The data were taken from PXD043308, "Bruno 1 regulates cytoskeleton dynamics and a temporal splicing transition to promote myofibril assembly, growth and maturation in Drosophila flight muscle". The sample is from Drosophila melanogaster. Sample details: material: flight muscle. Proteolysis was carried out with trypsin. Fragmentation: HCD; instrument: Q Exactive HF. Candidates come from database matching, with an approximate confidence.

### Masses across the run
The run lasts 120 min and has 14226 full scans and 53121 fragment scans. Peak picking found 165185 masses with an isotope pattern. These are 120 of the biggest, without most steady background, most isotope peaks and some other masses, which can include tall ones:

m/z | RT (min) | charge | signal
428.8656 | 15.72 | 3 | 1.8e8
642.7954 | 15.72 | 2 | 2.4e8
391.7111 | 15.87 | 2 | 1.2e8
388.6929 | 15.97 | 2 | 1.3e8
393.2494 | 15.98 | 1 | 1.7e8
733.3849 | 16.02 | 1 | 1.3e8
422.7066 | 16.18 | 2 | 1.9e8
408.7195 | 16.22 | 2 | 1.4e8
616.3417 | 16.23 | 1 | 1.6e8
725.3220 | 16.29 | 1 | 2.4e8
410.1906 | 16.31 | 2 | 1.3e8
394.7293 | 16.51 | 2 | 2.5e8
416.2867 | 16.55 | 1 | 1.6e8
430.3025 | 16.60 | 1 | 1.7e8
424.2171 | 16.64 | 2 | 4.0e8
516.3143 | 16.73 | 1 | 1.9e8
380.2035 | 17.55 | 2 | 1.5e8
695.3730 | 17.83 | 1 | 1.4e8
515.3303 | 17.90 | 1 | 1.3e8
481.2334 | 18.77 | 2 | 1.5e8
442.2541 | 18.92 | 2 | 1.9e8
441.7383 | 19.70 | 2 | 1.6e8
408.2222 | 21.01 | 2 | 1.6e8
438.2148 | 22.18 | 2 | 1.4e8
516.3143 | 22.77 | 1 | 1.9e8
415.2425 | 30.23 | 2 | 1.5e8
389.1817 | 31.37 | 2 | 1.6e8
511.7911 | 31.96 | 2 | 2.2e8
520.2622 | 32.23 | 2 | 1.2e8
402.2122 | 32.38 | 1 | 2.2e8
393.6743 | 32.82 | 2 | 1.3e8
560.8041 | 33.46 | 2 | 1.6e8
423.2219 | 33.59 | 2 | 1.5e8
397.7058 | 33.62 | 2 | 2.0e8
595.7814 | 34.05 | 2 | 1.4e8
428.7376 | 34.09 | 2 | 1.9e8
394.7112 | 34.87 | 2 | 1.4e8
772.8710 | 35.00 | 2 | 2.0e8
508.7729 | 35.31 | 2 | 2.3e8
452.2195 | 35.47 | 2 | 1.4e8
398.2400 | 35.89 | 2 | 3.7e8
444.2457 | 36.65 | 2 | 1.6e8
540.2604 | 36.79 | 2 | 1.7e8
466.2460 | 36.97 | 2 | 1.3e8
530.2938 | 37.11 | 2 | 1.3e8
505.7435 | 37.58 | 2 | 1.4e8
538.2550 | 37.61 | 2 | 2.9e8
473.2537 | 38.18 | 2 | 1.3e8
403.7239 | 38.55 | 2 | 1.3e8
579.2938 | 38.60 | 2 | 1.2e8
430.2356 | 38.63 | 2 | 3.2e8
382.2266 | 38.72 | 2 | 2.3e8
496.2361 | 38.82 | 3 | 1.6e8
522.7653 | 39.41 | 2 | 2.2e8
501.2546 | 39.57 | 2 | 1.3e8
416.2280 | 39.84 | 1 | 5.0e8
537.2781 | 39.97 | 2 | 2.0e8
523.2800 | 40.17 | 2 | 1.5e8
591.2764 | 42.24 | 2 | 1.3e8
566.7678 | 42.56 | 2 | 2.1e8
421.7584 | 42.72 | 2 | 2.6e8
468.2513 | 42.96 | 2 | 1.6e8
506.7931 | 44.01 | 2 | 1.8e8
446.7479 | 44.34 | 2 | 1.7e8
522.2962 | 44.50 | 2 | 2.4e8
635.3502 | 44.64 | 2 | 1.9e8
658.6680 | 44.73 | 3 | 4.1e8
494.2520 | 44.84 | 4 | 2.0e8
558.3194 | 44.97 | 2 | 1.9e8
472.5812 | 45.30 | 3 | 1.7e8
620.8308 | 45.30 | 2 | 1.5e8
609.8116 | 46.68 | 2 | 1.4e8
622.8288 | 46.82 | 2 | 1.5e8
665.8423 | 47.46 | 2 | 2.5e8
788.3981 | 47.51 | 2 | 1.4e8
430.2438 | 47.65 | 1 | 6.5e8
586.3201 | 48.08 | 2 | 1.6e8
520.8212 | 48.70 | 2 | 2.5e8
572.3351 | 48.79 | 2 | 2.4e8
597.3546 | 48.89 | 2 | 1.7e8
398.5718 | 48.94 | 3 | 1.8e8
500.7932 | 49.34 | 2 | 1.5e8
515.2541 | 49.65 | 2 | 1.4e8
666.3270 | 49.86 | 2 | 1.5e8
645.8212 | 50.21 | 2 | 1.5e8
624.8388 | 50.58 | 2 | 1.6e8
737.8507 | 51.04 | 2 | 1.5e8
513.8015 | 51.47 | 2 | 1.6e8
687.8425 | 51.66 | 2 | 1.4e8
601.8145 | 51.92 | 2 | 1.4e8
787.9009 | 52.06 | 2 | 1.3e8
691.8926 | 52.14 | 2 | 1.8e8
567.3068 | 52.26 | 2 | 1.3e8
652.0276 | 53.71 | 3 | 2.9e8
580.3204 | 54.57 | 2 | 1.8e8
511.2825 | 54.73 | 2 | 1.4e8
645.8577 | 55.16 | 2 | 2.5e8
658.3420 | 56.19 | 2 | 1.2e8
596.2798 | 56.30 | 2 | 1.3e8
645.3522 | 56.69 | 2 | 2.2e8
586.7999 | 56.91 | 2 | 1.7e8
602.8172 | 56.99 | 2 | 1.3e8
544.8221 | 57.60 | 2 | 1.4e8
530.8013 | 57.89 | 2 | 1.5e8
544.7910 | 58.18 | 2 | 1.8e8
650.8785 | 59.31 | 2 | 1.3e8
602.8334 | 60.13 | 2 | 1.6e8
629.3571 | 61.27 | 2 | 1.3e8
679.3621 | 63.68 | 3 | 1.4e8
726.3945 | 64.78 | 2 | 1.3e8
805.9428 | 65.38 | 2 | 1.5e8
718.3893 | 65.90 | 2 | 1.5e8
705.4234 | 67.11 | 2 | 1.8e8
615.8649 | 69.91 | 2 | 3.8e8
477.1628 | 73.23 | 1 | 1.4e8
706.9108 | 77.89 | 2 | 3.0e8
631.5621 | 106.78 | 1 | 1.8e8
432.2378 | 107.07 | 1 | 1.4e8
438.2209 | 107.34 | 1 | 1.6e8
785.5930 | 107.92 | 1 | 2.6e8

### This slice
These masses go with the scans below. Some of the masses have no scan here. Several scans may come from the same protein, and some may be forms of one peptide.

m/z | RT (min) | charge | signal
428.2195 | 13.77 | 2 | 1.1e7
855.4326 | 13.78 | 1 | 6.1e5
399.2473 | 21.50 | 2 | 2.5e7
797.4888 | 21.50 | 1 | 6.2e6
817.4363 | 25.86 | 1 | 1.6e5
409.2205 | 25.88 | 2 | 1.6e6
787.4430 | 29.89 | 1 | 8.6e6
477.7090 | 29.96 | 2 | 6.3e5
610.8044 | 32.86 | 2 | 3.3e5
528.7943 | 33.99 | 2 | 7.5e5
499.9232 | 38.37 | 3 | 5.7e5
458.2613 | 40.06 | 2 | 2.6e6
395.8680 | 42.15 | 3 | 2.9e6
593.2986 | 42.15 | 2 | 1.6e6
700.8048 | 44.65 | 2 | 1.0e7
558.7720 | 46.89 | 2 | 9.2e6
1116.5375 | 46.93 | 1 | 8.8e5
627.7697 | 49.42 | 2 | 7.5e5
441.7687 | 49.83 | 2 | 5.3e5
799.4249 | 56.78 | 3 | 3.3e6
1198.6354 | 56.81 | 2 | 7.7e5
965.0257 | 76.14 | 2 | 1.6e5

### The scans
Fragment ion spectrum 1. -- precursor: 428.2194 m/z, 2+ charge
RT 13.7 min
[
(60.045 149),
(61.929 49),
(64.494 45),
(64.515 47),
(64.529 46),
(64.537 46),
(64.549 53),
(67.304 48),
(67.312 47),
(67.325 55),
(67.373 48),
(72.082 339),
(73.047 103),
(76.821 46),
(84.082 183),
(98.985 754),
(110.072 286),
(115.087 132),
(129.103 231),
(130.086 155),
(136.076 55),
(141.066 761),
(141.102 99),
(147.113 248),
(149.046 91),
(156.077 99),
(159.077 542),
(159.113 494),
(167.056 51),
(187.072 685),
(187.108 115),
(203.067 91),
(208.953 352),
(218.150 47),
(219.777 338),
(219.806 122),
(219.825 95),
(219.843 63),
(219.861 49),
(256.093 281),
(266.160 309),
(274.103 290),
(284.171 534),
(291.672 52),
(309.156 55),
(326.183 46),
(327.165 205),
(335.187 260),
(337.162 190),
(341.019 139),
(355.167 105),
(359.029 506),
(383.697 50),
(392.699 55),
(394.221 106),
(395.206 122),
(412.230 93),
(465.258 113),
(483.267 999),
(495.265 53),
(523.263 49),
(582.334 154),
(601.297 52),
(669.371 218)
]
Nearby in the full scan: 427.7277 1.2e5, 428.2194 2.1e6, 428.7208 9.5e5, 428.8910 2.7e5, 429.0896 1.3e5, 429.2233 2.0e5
Matched peaks: 147.11 -> y1; 284.17 -> y2; 412.23 -> y3; 483.27 -> y4; 582.33 -> y5; 291.67 -> y5++; 669.37 -> y6; 335.19 -> y6++; 392.70 -> y7++; 187.07 -> b2; 274.10 -> b3; 355.17 -> b7++; 129.10 -> y1-H2O; 130.09 -> y1-NH3; 266.16 -> y2-H2O; 394.22 -> y3-H2O; 395.21 -> y3-NH3; 465.26 -> y4-H2O; 326.18 -> y6-H2O++; 383.70 -> y7-H2O++; 256.09 -> b3-H2O; 159.08 -> a2; 159.11 -> int(SV-CO); 187.11 -> int(SV); 203.07 -> int(DS); 337.16 -> int(AQH); 60.05 -> imm S; 72.08 -> imm V; 84.08 -> imm K-NH3; 110.07 -> imm H
Assignment: ADSVAQHK
Conf.: very strong
Other candidates: none in contention

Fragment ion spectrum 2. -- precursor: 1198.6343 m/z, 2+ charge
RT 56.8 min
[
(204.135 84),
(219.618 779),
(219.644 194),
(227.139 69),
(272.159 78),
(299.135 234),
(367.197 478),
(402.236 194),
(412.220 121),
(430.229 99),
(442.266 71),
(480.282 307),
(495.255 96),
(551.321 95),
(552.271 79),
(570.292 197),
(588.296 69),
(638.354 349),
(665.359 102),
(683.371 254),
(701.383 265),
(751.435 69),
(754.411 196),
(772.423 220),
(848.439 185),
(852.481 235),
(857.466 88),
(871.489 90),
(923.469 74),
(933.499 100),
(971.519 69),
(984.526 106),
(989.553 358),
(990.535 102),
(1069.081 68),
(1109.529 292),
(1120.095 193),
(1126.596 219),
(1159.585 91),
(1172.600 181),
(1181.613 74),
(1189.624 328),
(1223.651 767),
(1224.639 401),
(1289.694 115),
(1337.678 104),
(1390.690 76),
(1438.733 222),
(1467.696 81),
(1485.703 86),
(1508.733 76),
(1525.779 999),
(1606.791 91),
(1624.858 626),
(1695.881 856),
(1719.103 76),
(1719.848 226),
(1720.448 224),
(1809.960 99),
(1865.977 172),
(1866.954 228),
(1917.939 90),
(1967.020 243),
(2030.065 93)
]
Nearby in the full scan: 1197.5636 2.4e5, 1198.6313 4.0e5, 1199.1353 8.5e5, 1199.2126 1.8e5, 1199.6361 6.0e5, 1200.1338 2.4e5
Matched peaks: 204.14 -> y2; 367.20 -> y3; 480.28 -> y4; 551.32 -> y5; 638.35 -> y6; 751.44 -> y7; 852.48 -> y8; 989.55 -> y9; 1126.60 -> y10; 1223.65 -> y11; 1337.68 -> y12; 1438.73 -> y13; 1525.78 -> y14; 1624.86 -> y15; 1695.88 -> y16; 848.44 -> y16++; 1865.98 -> y18; 933.50 -> y18++; 1967.02 -> y19; 1069.08 -> y21++; 430.23 -> b5; 588.30 -> b7; 701.38 -> b8; 772.42 -> b9; 871.49 -> b10; 923.47 -> b19++; 2030.07 -> b21; 971.52 -> y9-H2O; 1508.73 -> y14-NH3; 299.14 -> b4-H2O; 412.22 -> b5-H2O; 570.29 -> b7-H2O; 683.37 -> b8-H2O; 754.41 -> b9-H2O; 1390.69 -> b15-NH3; 402.24 -> a5; 1189.62 -> parent-H2O++; 272.16 -> int(TGL)
Assignment: ASTGLTGLAVSTNPHHTLSALYGK
Conf.: very strong
Other candidates: none in contention

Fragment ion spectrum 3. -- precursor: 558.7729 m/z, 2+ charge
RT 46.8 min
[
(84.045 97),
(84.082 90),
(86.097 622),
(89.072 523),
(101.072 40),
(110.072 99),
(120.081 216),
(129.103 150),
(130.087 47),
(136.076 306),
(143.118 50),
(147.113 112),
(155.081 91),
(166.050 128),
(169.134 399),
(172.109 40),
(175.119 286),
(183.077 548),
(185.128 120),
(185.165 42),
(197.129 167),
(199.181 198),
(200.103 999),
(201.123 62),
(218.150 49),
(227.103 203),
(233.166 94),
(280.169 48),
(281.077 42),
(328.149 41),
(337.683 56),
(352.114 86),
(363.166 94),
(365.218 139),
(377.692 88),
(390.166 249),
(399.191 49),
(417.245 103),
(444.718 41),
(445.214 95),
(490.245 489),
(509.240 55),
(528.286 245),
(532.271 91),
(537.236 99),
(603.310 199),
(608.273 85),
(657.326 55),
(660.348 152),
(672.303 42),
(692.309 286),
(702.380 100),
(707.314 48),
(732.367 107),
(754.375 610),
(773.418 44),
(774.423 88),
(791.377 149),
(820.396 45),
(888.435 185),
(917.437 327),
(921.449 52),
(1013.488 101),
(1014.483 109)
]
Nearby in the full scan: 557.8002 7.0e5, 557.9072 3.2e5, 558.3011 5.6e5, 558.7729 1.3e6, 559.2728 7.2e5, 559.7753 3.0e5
Matched peaks: 147.11 -> y1; 218.15 -> y2; 365.22 -> y3; 528.29 -> y4; 657.33 -> y5; 754.38 -> y6; 377.69 -> y6++; 917.44 -> y7; 200.10 -> b2; 363.17 -> b3; 129.10 -> y1-H2O; 130.09 -> y1-NH3; 201.12 -> y2-NH3; 183.08 -> b2-NH3; 172.11 -> a2; 390.17 -> int(YPE); 537.24 -> int(PEYF); 608.27 -> int(PEYFA); 84.05 -> imm E-H2O; 84.08 -> imm K-NH3; 101.07 -> imm Q; 120.08 -> imm F; 136.08 -> imm Y
Assignment: AQYPEYFAK
Conf.: very strong
Other candidates: none in contention

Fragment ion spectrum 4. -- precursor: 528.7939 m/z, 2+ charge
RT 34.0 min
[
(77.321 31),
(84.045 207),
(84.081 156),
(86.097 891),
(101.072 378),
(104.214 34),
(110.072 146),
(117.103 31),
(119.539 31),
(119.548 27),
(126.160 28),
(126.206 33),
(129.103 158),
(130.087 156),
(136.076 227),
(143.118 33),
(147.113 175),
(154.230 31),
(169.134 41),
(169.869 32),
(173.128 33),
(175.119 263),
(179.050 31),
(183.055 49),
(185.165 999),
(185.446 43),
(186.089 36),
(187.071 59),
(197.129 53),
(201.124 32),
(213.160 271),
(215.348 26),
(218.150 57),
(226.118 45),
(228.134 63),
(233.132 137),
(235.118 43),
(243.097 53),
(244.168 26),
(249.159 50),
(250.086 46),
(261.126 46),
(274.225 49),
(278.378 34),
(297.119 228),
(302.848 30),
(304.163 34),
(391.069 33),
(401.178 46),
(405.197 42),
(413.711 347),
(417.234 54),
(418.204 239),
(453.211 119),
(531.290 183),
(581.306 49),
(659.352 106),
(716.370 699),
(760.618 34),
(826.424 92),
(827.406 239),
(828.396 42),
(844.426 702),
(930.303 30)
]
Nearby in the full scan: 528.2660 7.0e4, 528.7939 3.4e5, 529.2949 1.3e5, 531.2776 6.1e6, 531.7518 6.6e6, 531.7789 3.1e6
Matched peaks: 175.12 -> y1; 304.16 -> y2; 418.20 -> y3; 531.29 -> y4; 659.35 -> y5; 716.37 -> y6; 844.43 -> y7; 213.16 -> b2; 401.18 -> y3-NH3; 826.42 -> y7-H2O; 827.41 -> y7-NH3; 413.71 -> y7-H2O++; 185.17 -> a2; 186.09 -> int(QG); 228.13 -> int(VQ); 84.05 -> imm E-H2O; 86.10 -> imm L/I; 101.07 -> imm Q
Assignment: LVQGQLNER
Conf.: very strong
Other candidates: none in contention

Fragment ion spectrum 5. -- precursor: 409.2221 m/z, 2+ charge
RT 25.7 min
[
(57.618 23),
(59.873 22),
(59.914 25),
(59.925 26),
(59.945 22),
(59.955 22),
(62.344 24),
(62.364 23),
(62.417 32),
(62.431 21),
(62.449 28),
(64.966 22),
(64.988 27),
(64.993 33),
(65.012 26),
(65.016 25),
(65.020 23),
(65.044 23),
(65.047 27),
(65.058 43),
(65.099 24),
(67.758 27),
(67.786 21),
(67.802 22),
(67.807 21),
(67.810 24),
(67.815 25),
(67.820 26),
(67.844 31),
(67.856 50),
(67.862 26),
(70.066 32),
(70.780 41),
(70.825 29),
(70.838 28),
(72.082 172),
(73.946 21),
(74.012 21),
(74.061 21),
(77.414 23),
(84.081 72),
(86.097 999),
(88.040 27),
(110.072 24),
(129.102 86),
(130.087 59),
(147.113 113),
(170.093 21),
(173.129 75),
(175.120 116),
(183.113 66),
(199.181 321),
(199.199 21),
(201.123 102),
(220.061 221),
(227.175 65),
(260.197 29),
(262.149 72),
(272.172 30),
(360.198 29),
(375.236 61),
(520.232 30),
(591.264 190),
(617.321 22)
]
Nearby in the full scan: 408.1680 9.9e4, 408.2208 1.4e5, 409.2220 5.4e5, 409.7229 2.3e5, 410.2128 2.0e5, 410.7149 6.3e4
Matched peaks: 175.12 -> y1; 360.20 -> y3; 520.23 -> y4; 591.26 -> y5; 227.18 -> b2; 199.18 -> a2; 86.10 -> imm L/I
Assignment: LLAC(cam)GQR
Conf.: strong
Other candidates: none in contention

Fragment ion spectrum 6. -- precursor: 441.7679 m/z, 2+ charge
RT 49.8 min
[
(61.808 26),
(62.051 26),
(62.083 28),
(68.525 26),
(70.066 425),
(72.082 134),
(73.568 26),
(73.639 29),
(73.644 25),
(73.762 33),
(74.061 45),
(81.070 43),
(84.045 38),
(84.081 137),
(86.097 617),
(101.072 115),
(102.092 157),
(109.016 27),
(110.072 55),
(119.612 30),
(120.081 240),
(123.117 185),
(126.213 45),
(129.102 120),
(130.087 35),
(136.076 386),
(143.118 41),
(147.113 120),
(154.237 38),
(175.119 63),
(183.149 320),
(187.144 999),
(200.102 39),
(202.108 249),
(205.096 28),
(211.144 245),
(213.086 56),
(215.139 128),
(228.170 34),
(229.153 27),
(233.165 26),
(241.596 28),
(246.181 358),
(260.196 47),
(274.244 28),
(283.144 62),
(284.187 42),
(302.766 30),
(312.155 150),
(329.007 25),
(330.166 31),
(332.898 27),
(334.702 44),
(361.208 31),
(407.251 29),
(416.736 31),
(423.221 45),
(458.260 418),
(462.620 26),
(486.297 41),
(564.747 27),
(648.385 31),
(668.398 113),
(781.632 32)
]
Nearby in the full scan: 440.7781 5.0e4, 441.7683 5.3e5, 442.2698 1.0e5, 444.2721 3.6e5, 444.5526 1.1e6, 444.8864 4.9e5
Matched peaks: 147.11 -> y1; 246.18 -> y2; 361.21 -> y3; 458.26 -> y4; 668.40 -> y6; 334.70 -> y6++; 215.14 -> b2; 129.10 -> y1-H2O; 130.09 -> y1-NH3; 228.17 -> y2-H2O; 229.15 -> y2-NH3; 74.06 -> a1; 187.14 -> a2; 183.15 -> int(LP-CO); 211.14 -> int(LP); 213.09 -> int(PD); 312.16 -> int(PDV); 423.22 -> int(PLPD); 70.07 -> imm P; 72.08 -> imm V; 84.08 -> imm K-NH3; 86.10 -> imm L/I
Assignment: TLPLPDVK
Conf.: very strong
Other candidates: none in contention

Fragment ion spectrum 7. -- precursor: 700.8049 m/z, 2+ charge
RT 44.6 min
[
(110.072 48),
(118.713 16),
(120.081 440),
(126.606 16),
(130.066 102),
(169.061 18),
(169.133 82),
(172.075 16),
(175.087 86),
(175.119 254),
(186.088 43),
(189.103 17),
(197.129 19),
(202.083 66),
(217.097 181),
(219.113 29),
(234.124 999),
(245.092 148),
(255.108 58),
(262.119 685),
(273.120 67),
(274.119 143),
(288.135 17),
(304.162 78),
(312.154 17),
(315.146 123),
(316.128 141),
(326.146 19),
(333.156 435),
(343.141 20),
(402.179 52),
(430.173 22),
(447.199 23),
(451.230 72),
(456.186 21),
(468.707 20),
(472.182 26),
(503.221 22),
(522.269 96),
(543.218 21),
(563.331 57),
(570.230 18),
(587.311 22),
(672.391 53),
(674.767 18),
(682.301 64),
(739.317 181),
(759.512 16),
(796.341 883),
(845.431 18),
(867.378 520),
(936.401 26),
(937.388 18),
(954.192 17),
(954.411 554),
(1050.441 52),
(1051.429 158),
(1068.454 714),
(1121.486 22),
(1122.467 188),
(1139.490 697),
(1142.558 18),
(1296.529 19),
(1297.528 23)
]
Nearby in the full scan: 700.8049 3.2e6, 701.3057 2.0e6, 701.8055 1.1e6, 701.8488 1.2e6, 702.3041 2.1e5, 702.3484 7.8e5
Matched peaks: 175.12 -> y1; 304.16 -> y2; 451.23 -> y3; 522.27 -> y4; 682.30 -> y5; 739.32 -> y6; 796.34 -> y7; 867.38 -> y8; 954.41 -> y9; 1068.45 -> y10; 1139.49 -> y11; 262.12 -> b2; 333.16 -> b3; 447.20 -> b4; 936.40 -> y9-H2O; 937.39 -> y9-NH3; 468.71 -> y9-H2O++; 1050.44 -> y10-H2O; 1051.43 -> y10-NH3; 1121.49 -> y11-H2O; 1122.47 -> y11-NH3; 245.09 -> b2-NH3; 315.15 -> b3-H2O; 316.13 -> b3-NH3; 430.17 -> b4-NH3; 234.12 -> a2; 186.09 -> int(AN); 202.08 -> int(NS); 219.11 -> int(FA); 255.11 -> int(ANS-H2O); 273.12 -> int(ANS); 120.08 -> imm F
Assignment: NFANSAGGC(cam)AFER
Conf.: very strong
Other candidates: none in contention

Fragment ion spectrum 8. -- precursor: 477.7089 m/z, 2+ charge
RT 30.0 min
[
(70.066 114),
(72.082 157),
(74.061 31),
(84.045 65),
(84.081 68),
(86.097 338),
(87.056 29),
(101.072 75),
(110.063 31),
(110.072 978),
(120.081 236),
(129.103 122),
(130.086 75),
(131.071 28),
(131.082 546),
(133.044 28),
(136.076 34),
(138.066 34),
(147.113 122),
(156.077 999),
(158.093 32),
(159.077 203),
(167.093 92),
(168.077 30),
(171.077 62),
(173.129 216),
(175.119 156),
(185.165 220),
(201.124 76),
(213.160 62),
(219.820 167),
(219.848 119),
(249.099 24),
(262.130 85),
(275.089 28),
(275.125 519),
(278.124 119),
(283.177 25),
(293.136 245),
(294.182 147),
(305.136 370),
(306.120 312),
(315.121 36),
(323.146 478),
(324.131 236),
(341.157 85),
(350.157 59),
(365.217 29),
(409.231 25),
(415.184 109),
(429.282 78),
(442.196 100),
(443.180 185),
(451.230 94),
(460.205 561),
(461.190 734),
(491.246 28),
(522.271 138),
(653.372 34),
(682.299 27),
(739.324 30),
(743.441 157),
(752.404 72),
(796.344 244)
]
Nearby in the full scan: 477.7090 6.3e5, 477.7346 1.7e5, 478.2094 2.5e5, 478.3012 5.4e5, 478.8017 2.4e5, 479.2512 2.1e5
Against scan 7, the neutral mass is about 446.19 Da lighter. Shared peaks include that scan's y1, y3, y4, y5, y6 and y7.
Matched peaks: 175.12 -> y1; 451.23 -> y3; 522.27 -> y4; 682.30 -> y5; 739.32 -> y6; 796.34 -> y7; 159.08 -> b2; 158.09 -> y1-NH3; 131.08 -> a2; 84.05 -> imm E-H2O; 120.08 -> imm F; 133.04 -> imm C(cam)
Assignment: SAGGC(cam)AFER
Conf.: strong
Other candidates: none in contention

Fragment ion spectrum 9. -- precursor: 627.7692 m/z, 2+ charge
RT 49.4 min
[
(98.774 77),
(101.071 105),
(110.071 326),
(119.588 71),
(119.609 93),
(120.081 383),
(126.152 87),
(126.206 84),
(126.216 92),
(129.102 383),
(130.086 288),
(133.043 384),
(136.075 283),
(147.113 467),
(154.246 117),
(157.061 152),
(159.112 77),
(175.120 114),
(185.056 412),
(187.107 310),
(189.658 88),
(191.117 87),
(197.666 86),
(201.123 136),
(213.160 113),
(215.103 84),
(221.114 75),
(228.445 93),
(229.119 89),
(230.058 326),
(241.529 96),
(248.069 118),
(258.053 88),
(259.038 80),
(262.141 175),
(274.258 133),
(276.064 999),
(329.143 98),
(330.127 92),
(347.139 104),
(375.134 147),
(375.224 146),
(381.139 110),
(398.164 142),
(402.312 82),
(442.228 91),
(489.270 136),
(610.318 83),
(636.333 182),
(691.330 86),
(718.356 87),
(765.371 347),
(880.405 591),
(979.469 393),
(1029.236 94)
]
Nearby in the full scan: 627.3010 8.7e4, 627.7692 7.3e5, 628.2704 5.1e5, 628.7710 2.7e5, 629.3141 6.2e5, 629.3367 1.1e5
Matched peaks: 147.11 -> y1; 262.14 -> y2; 375.22 -> y3; 489.27 -> y4; 636.33 -> y5; 765.37 -> y6; 880.41 -> y7; 979.47 -> y8; 276.06 -> b2; 375.13 -> b3; 129.10 -> y1-H2O; 130.09 -> y1-NH3; 258.05 -> b2-H2O; 133.04 -> a1; 248.07 -> a2; 347.14 -> a3; 187.11 -> int(DV-CO); 201.12 -> int(LD-CO); 215.10 -> int(DV); 229.12 -> int(LD); 330.13 -> int(DVD); 120.08 -> imm F
Assignment: C(cam)DVDEFNLDK
Conf.: very strong
Other candidates: none in contention

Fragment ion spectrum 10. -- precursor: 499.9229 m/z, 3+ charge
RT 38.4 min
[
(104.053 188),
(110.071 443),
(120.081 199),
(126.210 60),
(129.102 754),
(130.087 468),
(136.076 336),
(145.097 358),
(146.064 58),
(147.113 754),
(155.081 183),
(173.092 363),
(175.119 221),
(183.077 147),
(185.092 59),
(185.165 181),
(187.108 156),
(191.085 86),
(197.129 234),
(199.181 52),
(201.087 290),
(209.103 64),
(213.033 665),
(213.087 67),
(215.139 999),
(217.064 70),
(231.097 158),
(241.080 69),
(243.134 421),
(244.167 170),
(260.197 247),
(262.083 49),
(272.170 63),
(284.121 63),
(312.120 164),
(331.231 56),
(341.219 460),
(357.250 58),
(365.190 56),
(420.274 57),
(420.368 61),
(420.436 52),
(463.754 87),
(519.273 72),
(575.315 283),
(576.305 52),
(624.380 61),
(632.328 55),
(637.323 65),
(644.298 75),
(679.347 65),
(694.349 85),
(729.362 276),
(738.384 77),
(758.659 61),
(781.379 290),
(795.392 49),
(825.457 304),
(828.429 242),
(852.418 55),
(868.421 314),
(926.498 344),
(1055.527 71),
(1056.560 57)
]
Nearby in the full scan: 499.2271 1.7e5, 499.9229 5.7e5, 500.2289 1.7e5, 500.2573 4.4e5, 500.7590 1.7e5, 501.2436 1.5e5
Matched peaks: 147.11 -> y1; 260.20 -> y2; 624.38 -> y5; 825.46 -> y7; 926.50 -> y8; 463.75 -> y8++; 1055.53 -> y9; 243.13 -> b2; 129.10 -> y1-H2O; 130.09 -> y1-NH3; 519.27 -> y9-H2O++; 215.14 -> a2; 365.19 -> int(NHL); 110.07 -> imm H
Assignment: LEEAETSNNHLLK
Conf.: very strong
Other candidates: none in contention

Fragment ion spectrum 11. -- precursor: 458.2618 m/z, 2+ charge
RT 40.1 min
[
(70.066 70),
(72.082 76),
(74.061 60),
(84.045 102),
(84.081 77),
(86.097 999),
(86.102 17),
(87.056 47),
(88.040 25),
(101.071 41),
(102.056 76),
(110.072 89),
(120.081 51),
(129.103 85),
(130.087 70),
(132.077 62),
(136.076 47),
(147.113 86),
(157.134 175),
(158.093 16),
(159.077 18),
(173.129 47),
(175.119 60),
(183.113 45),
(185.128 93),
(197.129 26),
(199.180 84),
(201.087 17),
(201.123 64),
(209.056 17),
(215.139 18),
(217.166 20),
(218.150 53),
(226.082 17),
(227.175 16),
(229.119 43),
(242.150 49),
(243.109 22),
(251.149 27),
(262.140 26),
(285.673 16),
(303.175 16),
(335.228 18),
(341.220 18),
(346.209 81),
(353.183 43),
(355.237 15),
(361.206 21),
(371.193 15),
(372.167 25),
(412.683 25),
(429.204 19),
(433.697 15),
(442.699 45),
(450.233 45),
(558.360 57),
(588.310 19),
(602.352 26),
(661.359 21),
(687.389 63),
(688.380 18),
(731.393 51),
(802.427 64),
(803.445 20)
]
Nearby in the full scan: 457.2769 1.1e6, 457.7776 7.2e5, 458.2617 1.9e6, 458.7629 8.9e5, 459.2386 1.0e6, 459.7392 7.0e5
Matched peaks: 147.11 -> y1; 262.14 -> y2; 361.21 -> y3; 602.35 -> y5; 731.39 -> y6; 802.43 -> y7; 185.13 -> b2; 129.10 -> y1-H2O; 130.09 -> y1-NH3; 157.13 -> a2; 201.09 -> int(AE); 242.15 -> int(LQ); 341.22 -> int(LQV); 353.18 -> int(ELQ-H2O); 371.19 -> int(ELQ); 72.08 -> imm V; 84.05 -> imm E-H2O; 84.08 -> imm K-NH3; 86.10 -> imm L/I; 88.04 -> imm D; 101.07 -> imm Q; 102.06 -> imm E
Assignment: LAELQVDK
Conf.: very strong
Other candidates: none in contention

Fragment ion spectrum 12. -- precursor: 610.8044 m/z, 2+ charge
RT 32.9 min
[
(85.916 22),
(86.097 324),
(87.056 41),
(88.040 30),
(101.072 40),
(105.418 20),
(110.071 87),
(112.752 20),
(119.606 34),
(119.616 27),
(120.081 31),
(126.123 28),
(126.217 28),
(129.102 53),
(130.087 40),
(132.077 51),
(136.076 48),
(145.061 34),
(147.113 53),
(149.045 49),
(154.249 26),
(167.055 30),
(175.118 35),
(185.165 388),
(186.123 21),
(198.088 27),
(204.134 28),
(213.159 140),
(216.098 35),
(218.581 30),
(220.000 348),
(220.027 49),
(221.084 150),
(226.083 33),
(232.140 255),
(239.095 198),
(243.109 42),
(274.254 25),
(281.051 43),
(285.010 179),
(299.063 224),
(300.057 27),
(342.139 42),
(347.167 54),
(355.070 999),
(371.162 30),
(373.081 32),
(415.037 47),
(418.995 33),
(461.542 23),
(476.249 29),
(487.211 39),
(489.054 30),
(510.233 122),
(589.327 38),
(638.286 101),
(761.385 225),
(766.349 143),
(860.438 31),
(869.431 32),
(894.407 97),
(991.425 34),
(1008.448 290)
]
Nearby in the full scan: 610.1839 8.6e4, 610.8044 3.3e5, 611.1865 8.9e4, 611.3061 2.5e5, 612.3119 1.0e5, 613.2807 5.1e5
Matched peaks: 175.12 -> y1; 232.14 -> y2; 347.17 -> y3; 510.23 -> y4; 638.29 -> y5; 766.35 -> y6; 894.41 -> y7; 1008.45 -> y8; 213.16 -> b2; 991.43 -> y8-NH3; 185.17 -> a2; 86.10 -> imm L/I; 87.06 -> imm N; 88.04 -> imm D; 101.07 -> imm Q; 136.08 -> imm Y
Assignment: LVNQQQYDGR
Conf.: very strong
Other candidates: none in contention

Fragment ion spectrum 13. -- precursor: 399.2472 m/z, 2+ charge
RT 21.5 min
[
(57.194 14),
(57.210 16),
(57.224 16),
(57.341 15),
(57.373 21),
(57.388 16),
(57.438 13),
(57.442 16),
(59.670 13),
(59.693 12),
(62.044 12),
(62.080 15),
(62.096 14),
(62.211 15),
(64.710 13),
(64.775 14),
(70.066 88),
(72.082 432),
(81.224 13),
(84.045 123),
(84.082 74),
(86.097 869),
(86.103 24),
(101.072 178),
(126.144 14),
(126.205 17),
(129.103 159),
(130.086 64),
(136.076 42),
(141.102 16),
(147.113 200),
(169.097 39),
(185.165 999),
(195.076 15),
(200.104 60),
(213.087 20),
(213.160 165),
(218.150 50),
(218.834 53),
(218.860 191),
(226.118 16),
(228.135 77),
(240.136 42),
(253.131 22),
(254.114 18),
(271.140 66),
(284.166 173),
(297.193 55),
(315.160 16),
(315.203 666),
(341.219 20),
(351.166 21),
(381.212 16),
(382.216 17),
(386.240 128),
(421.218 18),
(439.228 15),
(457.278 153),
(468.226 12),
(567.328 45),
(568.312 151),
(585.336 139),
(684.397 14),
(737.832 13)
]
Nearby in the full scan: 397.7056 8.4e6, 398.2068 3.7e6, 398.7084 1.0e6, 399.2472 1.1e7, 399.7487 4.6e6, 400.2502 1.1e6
Matched peaks: 147.11 -> y1; 218.15 -> y2; 315.20 -> y3; 386.24 -> y4; 457.28 -> y5; 585.34 -> y6; 213.16 -> b2; 341.22 -> b3; 129.10 -> y1-H2O; 130.09 -> y1-NH3; 297.19 -> y3-H2O; 568.31 -> y6-NH3; 185.17 -> a2; 141.10 -> int(AP-CO); 169.10 -> int(AP); 200.10 -> int(QA); 228.14 -> int(VQ); 240.14 -> int(AAP); 271.14 -> int(QAA); 70.07 -> imm P; 72.08 -> imm V; 84.05 -> imm Q-NH3; 84.08 -> imm K-NH3; 86.10 -> imm L/I; 101.07 -> imm Q
Assignment: LVQAAPAK
Conf.: very strong
Other candidates: none in contention

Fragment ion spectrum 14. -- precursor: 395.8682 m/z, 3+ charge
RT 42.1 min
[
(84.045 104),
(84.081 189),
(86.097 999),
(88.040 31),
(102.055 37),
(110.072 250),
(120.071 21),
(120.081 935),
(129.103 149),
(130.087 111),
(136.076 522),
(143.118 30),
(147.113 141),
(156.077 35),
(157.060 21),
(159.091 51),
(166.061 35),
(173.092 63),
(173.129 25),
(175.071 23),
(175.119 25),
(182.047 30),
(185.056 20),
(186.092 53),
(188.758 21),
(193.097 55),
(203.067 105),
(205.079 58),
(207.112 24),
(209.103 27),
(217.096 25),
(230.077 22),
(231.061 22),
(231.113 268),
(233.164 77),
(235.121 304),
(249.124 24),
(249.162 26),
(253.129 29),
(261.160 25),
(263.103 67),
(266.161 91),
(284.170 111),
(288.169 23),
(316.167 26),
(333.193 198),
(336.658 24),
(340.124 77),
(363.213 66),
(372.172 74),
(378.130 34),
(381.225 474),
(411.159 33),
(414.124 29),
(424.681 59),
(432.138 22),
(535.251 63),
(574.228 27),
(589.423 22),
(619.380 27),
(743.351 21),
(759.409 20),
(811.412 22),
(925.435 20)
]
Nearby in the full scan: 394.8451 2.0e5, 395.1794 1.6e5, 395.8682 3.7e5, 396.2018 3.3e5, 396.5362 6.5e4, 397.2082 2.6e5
Matched peaks: 147.11 -> y1; 284.17 -> y2; 381.23 -> y3; 925.44 -> y8; 261.16 -> b2; 129.10 -> y1-H2O; 130.09 -> y1-NH3; 266.16 -> y2-H2O; 363.21 -> y3-H2O; 233.16 -> a2; 203.07 -> int(DD-CO); 230.08 -> int(DN); 231.06 -> int(DD); 235.12 -> int(PH); 263.10 -> int(FD); 378.13 -> int(FDD); 432.14 -> int(DDNS); 84.08 -> imm K-NH3; 86.10 -> imm L/I; 88.04 -> imm D; 110.07 -> imm H; 120.08 -> imm F
Assignment: IFDDNSIPHK
Conf.: strong
Other candidates: none in contention

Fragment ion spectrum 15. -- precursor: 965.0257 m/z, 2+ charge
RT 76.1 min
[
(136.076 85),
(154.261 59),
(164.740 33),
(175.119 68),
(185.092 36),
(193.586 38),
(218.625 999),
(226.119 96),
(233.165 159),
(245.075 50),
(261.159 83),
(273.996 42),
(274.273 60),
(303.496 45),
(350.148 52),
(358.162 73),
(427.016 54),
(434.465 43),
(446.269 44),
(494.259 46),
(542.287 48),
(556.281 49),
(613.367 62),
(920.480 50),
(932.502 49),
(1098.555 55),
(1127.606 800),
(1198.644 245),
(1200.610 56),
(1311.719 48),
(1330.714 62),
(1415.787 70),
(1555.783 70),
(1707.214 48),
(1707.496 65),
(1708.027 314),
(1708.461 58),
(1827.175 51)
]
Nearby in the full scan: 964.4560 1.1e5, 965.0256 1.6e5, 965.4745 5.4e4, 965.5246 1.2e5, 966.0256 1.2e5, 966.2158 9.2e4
Matched peaks: 175.12 -> y1; 446.27 -> y4; 1127.61 -> y10; 1198.64 -> y11; 1311.72 -> y12; 1555.78 -> y14; 261.16 -> b2; 233.17 -> a2; 358.16 -> int(LDE)
Assignment: IFLDELAPENVLEVTAR
Conf.: strong
Other candidates: none in contention

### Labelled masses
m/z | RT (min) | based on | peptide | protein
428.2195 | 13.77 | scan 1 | ADSVAQHK | ND-13B
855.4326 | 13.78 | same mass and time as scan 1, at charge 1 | ADSVAQHK | ND-13B
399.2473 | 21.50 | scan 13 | LVQAAPAK | ND-13B
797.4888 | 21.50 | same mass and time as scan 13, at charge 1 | LVQAAPAK | ND-13B
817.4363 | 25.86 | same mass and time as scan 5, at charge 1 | LLAC(cam)GQR | ND-B22
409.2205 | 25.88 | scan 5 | LLAC(cam)GQR | ND-B22
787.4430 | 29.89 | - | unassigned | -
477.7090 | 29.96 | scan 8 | SAGGC(cam)AFER | ND-B22
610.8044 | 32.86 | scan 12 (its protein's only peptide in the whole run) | LVNQQQYDGR | GH22341p (Q9VCF1) (rests on one peptide)
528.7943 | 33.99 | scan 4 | LVQGQLNER | LD07988p (Q9VXN3)
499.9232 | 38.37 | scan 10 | LEEAETSNNHLLK | LD07988p (Q9VXN3)
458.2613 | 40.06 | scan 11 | LAELQVDK | eIF4B
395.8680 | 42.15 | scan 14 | IFDDNSIPHK | eIF4B
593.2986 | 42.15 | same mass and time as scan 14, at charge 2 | IFDDNSIPHK | eIF4B
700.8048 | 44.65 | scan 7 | NFANSAGGC(cam)AFER | ND-B22
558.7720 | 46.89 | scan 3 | AQYPEYFAK | ND-B22
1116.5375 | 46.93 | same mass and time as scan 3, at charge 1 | AQYPEYFAK | ND-B22
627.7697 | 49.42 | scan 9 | C(cam)DVDEFNLDK | eIF4B
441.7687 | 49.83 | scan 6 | TLPLPDVK | eIF4B
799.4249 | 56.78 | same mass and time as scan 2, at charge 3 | ASTGLTGLAVSTNPHHTLSALYGK | ND-13B
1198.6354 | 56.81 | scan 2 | ASTGLTGLAVSTNPHHTLSALYGK | ND-13B
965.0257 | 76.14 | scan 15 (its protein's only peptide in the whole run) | IFLDELAPENVLEVTAR | Ufd4 (rests on one peptide)

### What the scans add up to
- Scans 1, 2 and 13: 3 peptides of NADH dehydrogenase (Ubiquinone) 13 kDa B subunit (ND-13B, Q9VTB4). These scans cover residues 7-30, 56-63 and 103-110 of its 124 residues.
- Scans 3, 5, 7 and 8: 4 peptides of NADH dehydrogenase [ubiquinone] 1 beta subcomplex subunit 9 (ND-B22, Q9VJZ4). These scans cover residues 61-67, 79-91 and 109-117 of its 144 residues.
- Scans 4 and 10: 2 peptides of LD07988p (Dmel\CG8578, Q9VXN3). These scans cover residues 195-203 and 368-380 of its 396 residues.
- Scans 6, 9, 11 and 14: 4 peptides of Eukaryotic initiation factor 4B (eIF4B, Q7PLL3). These scans cover residues 68-77, 282-289, 296-305 and 353-360 of its 459 residues.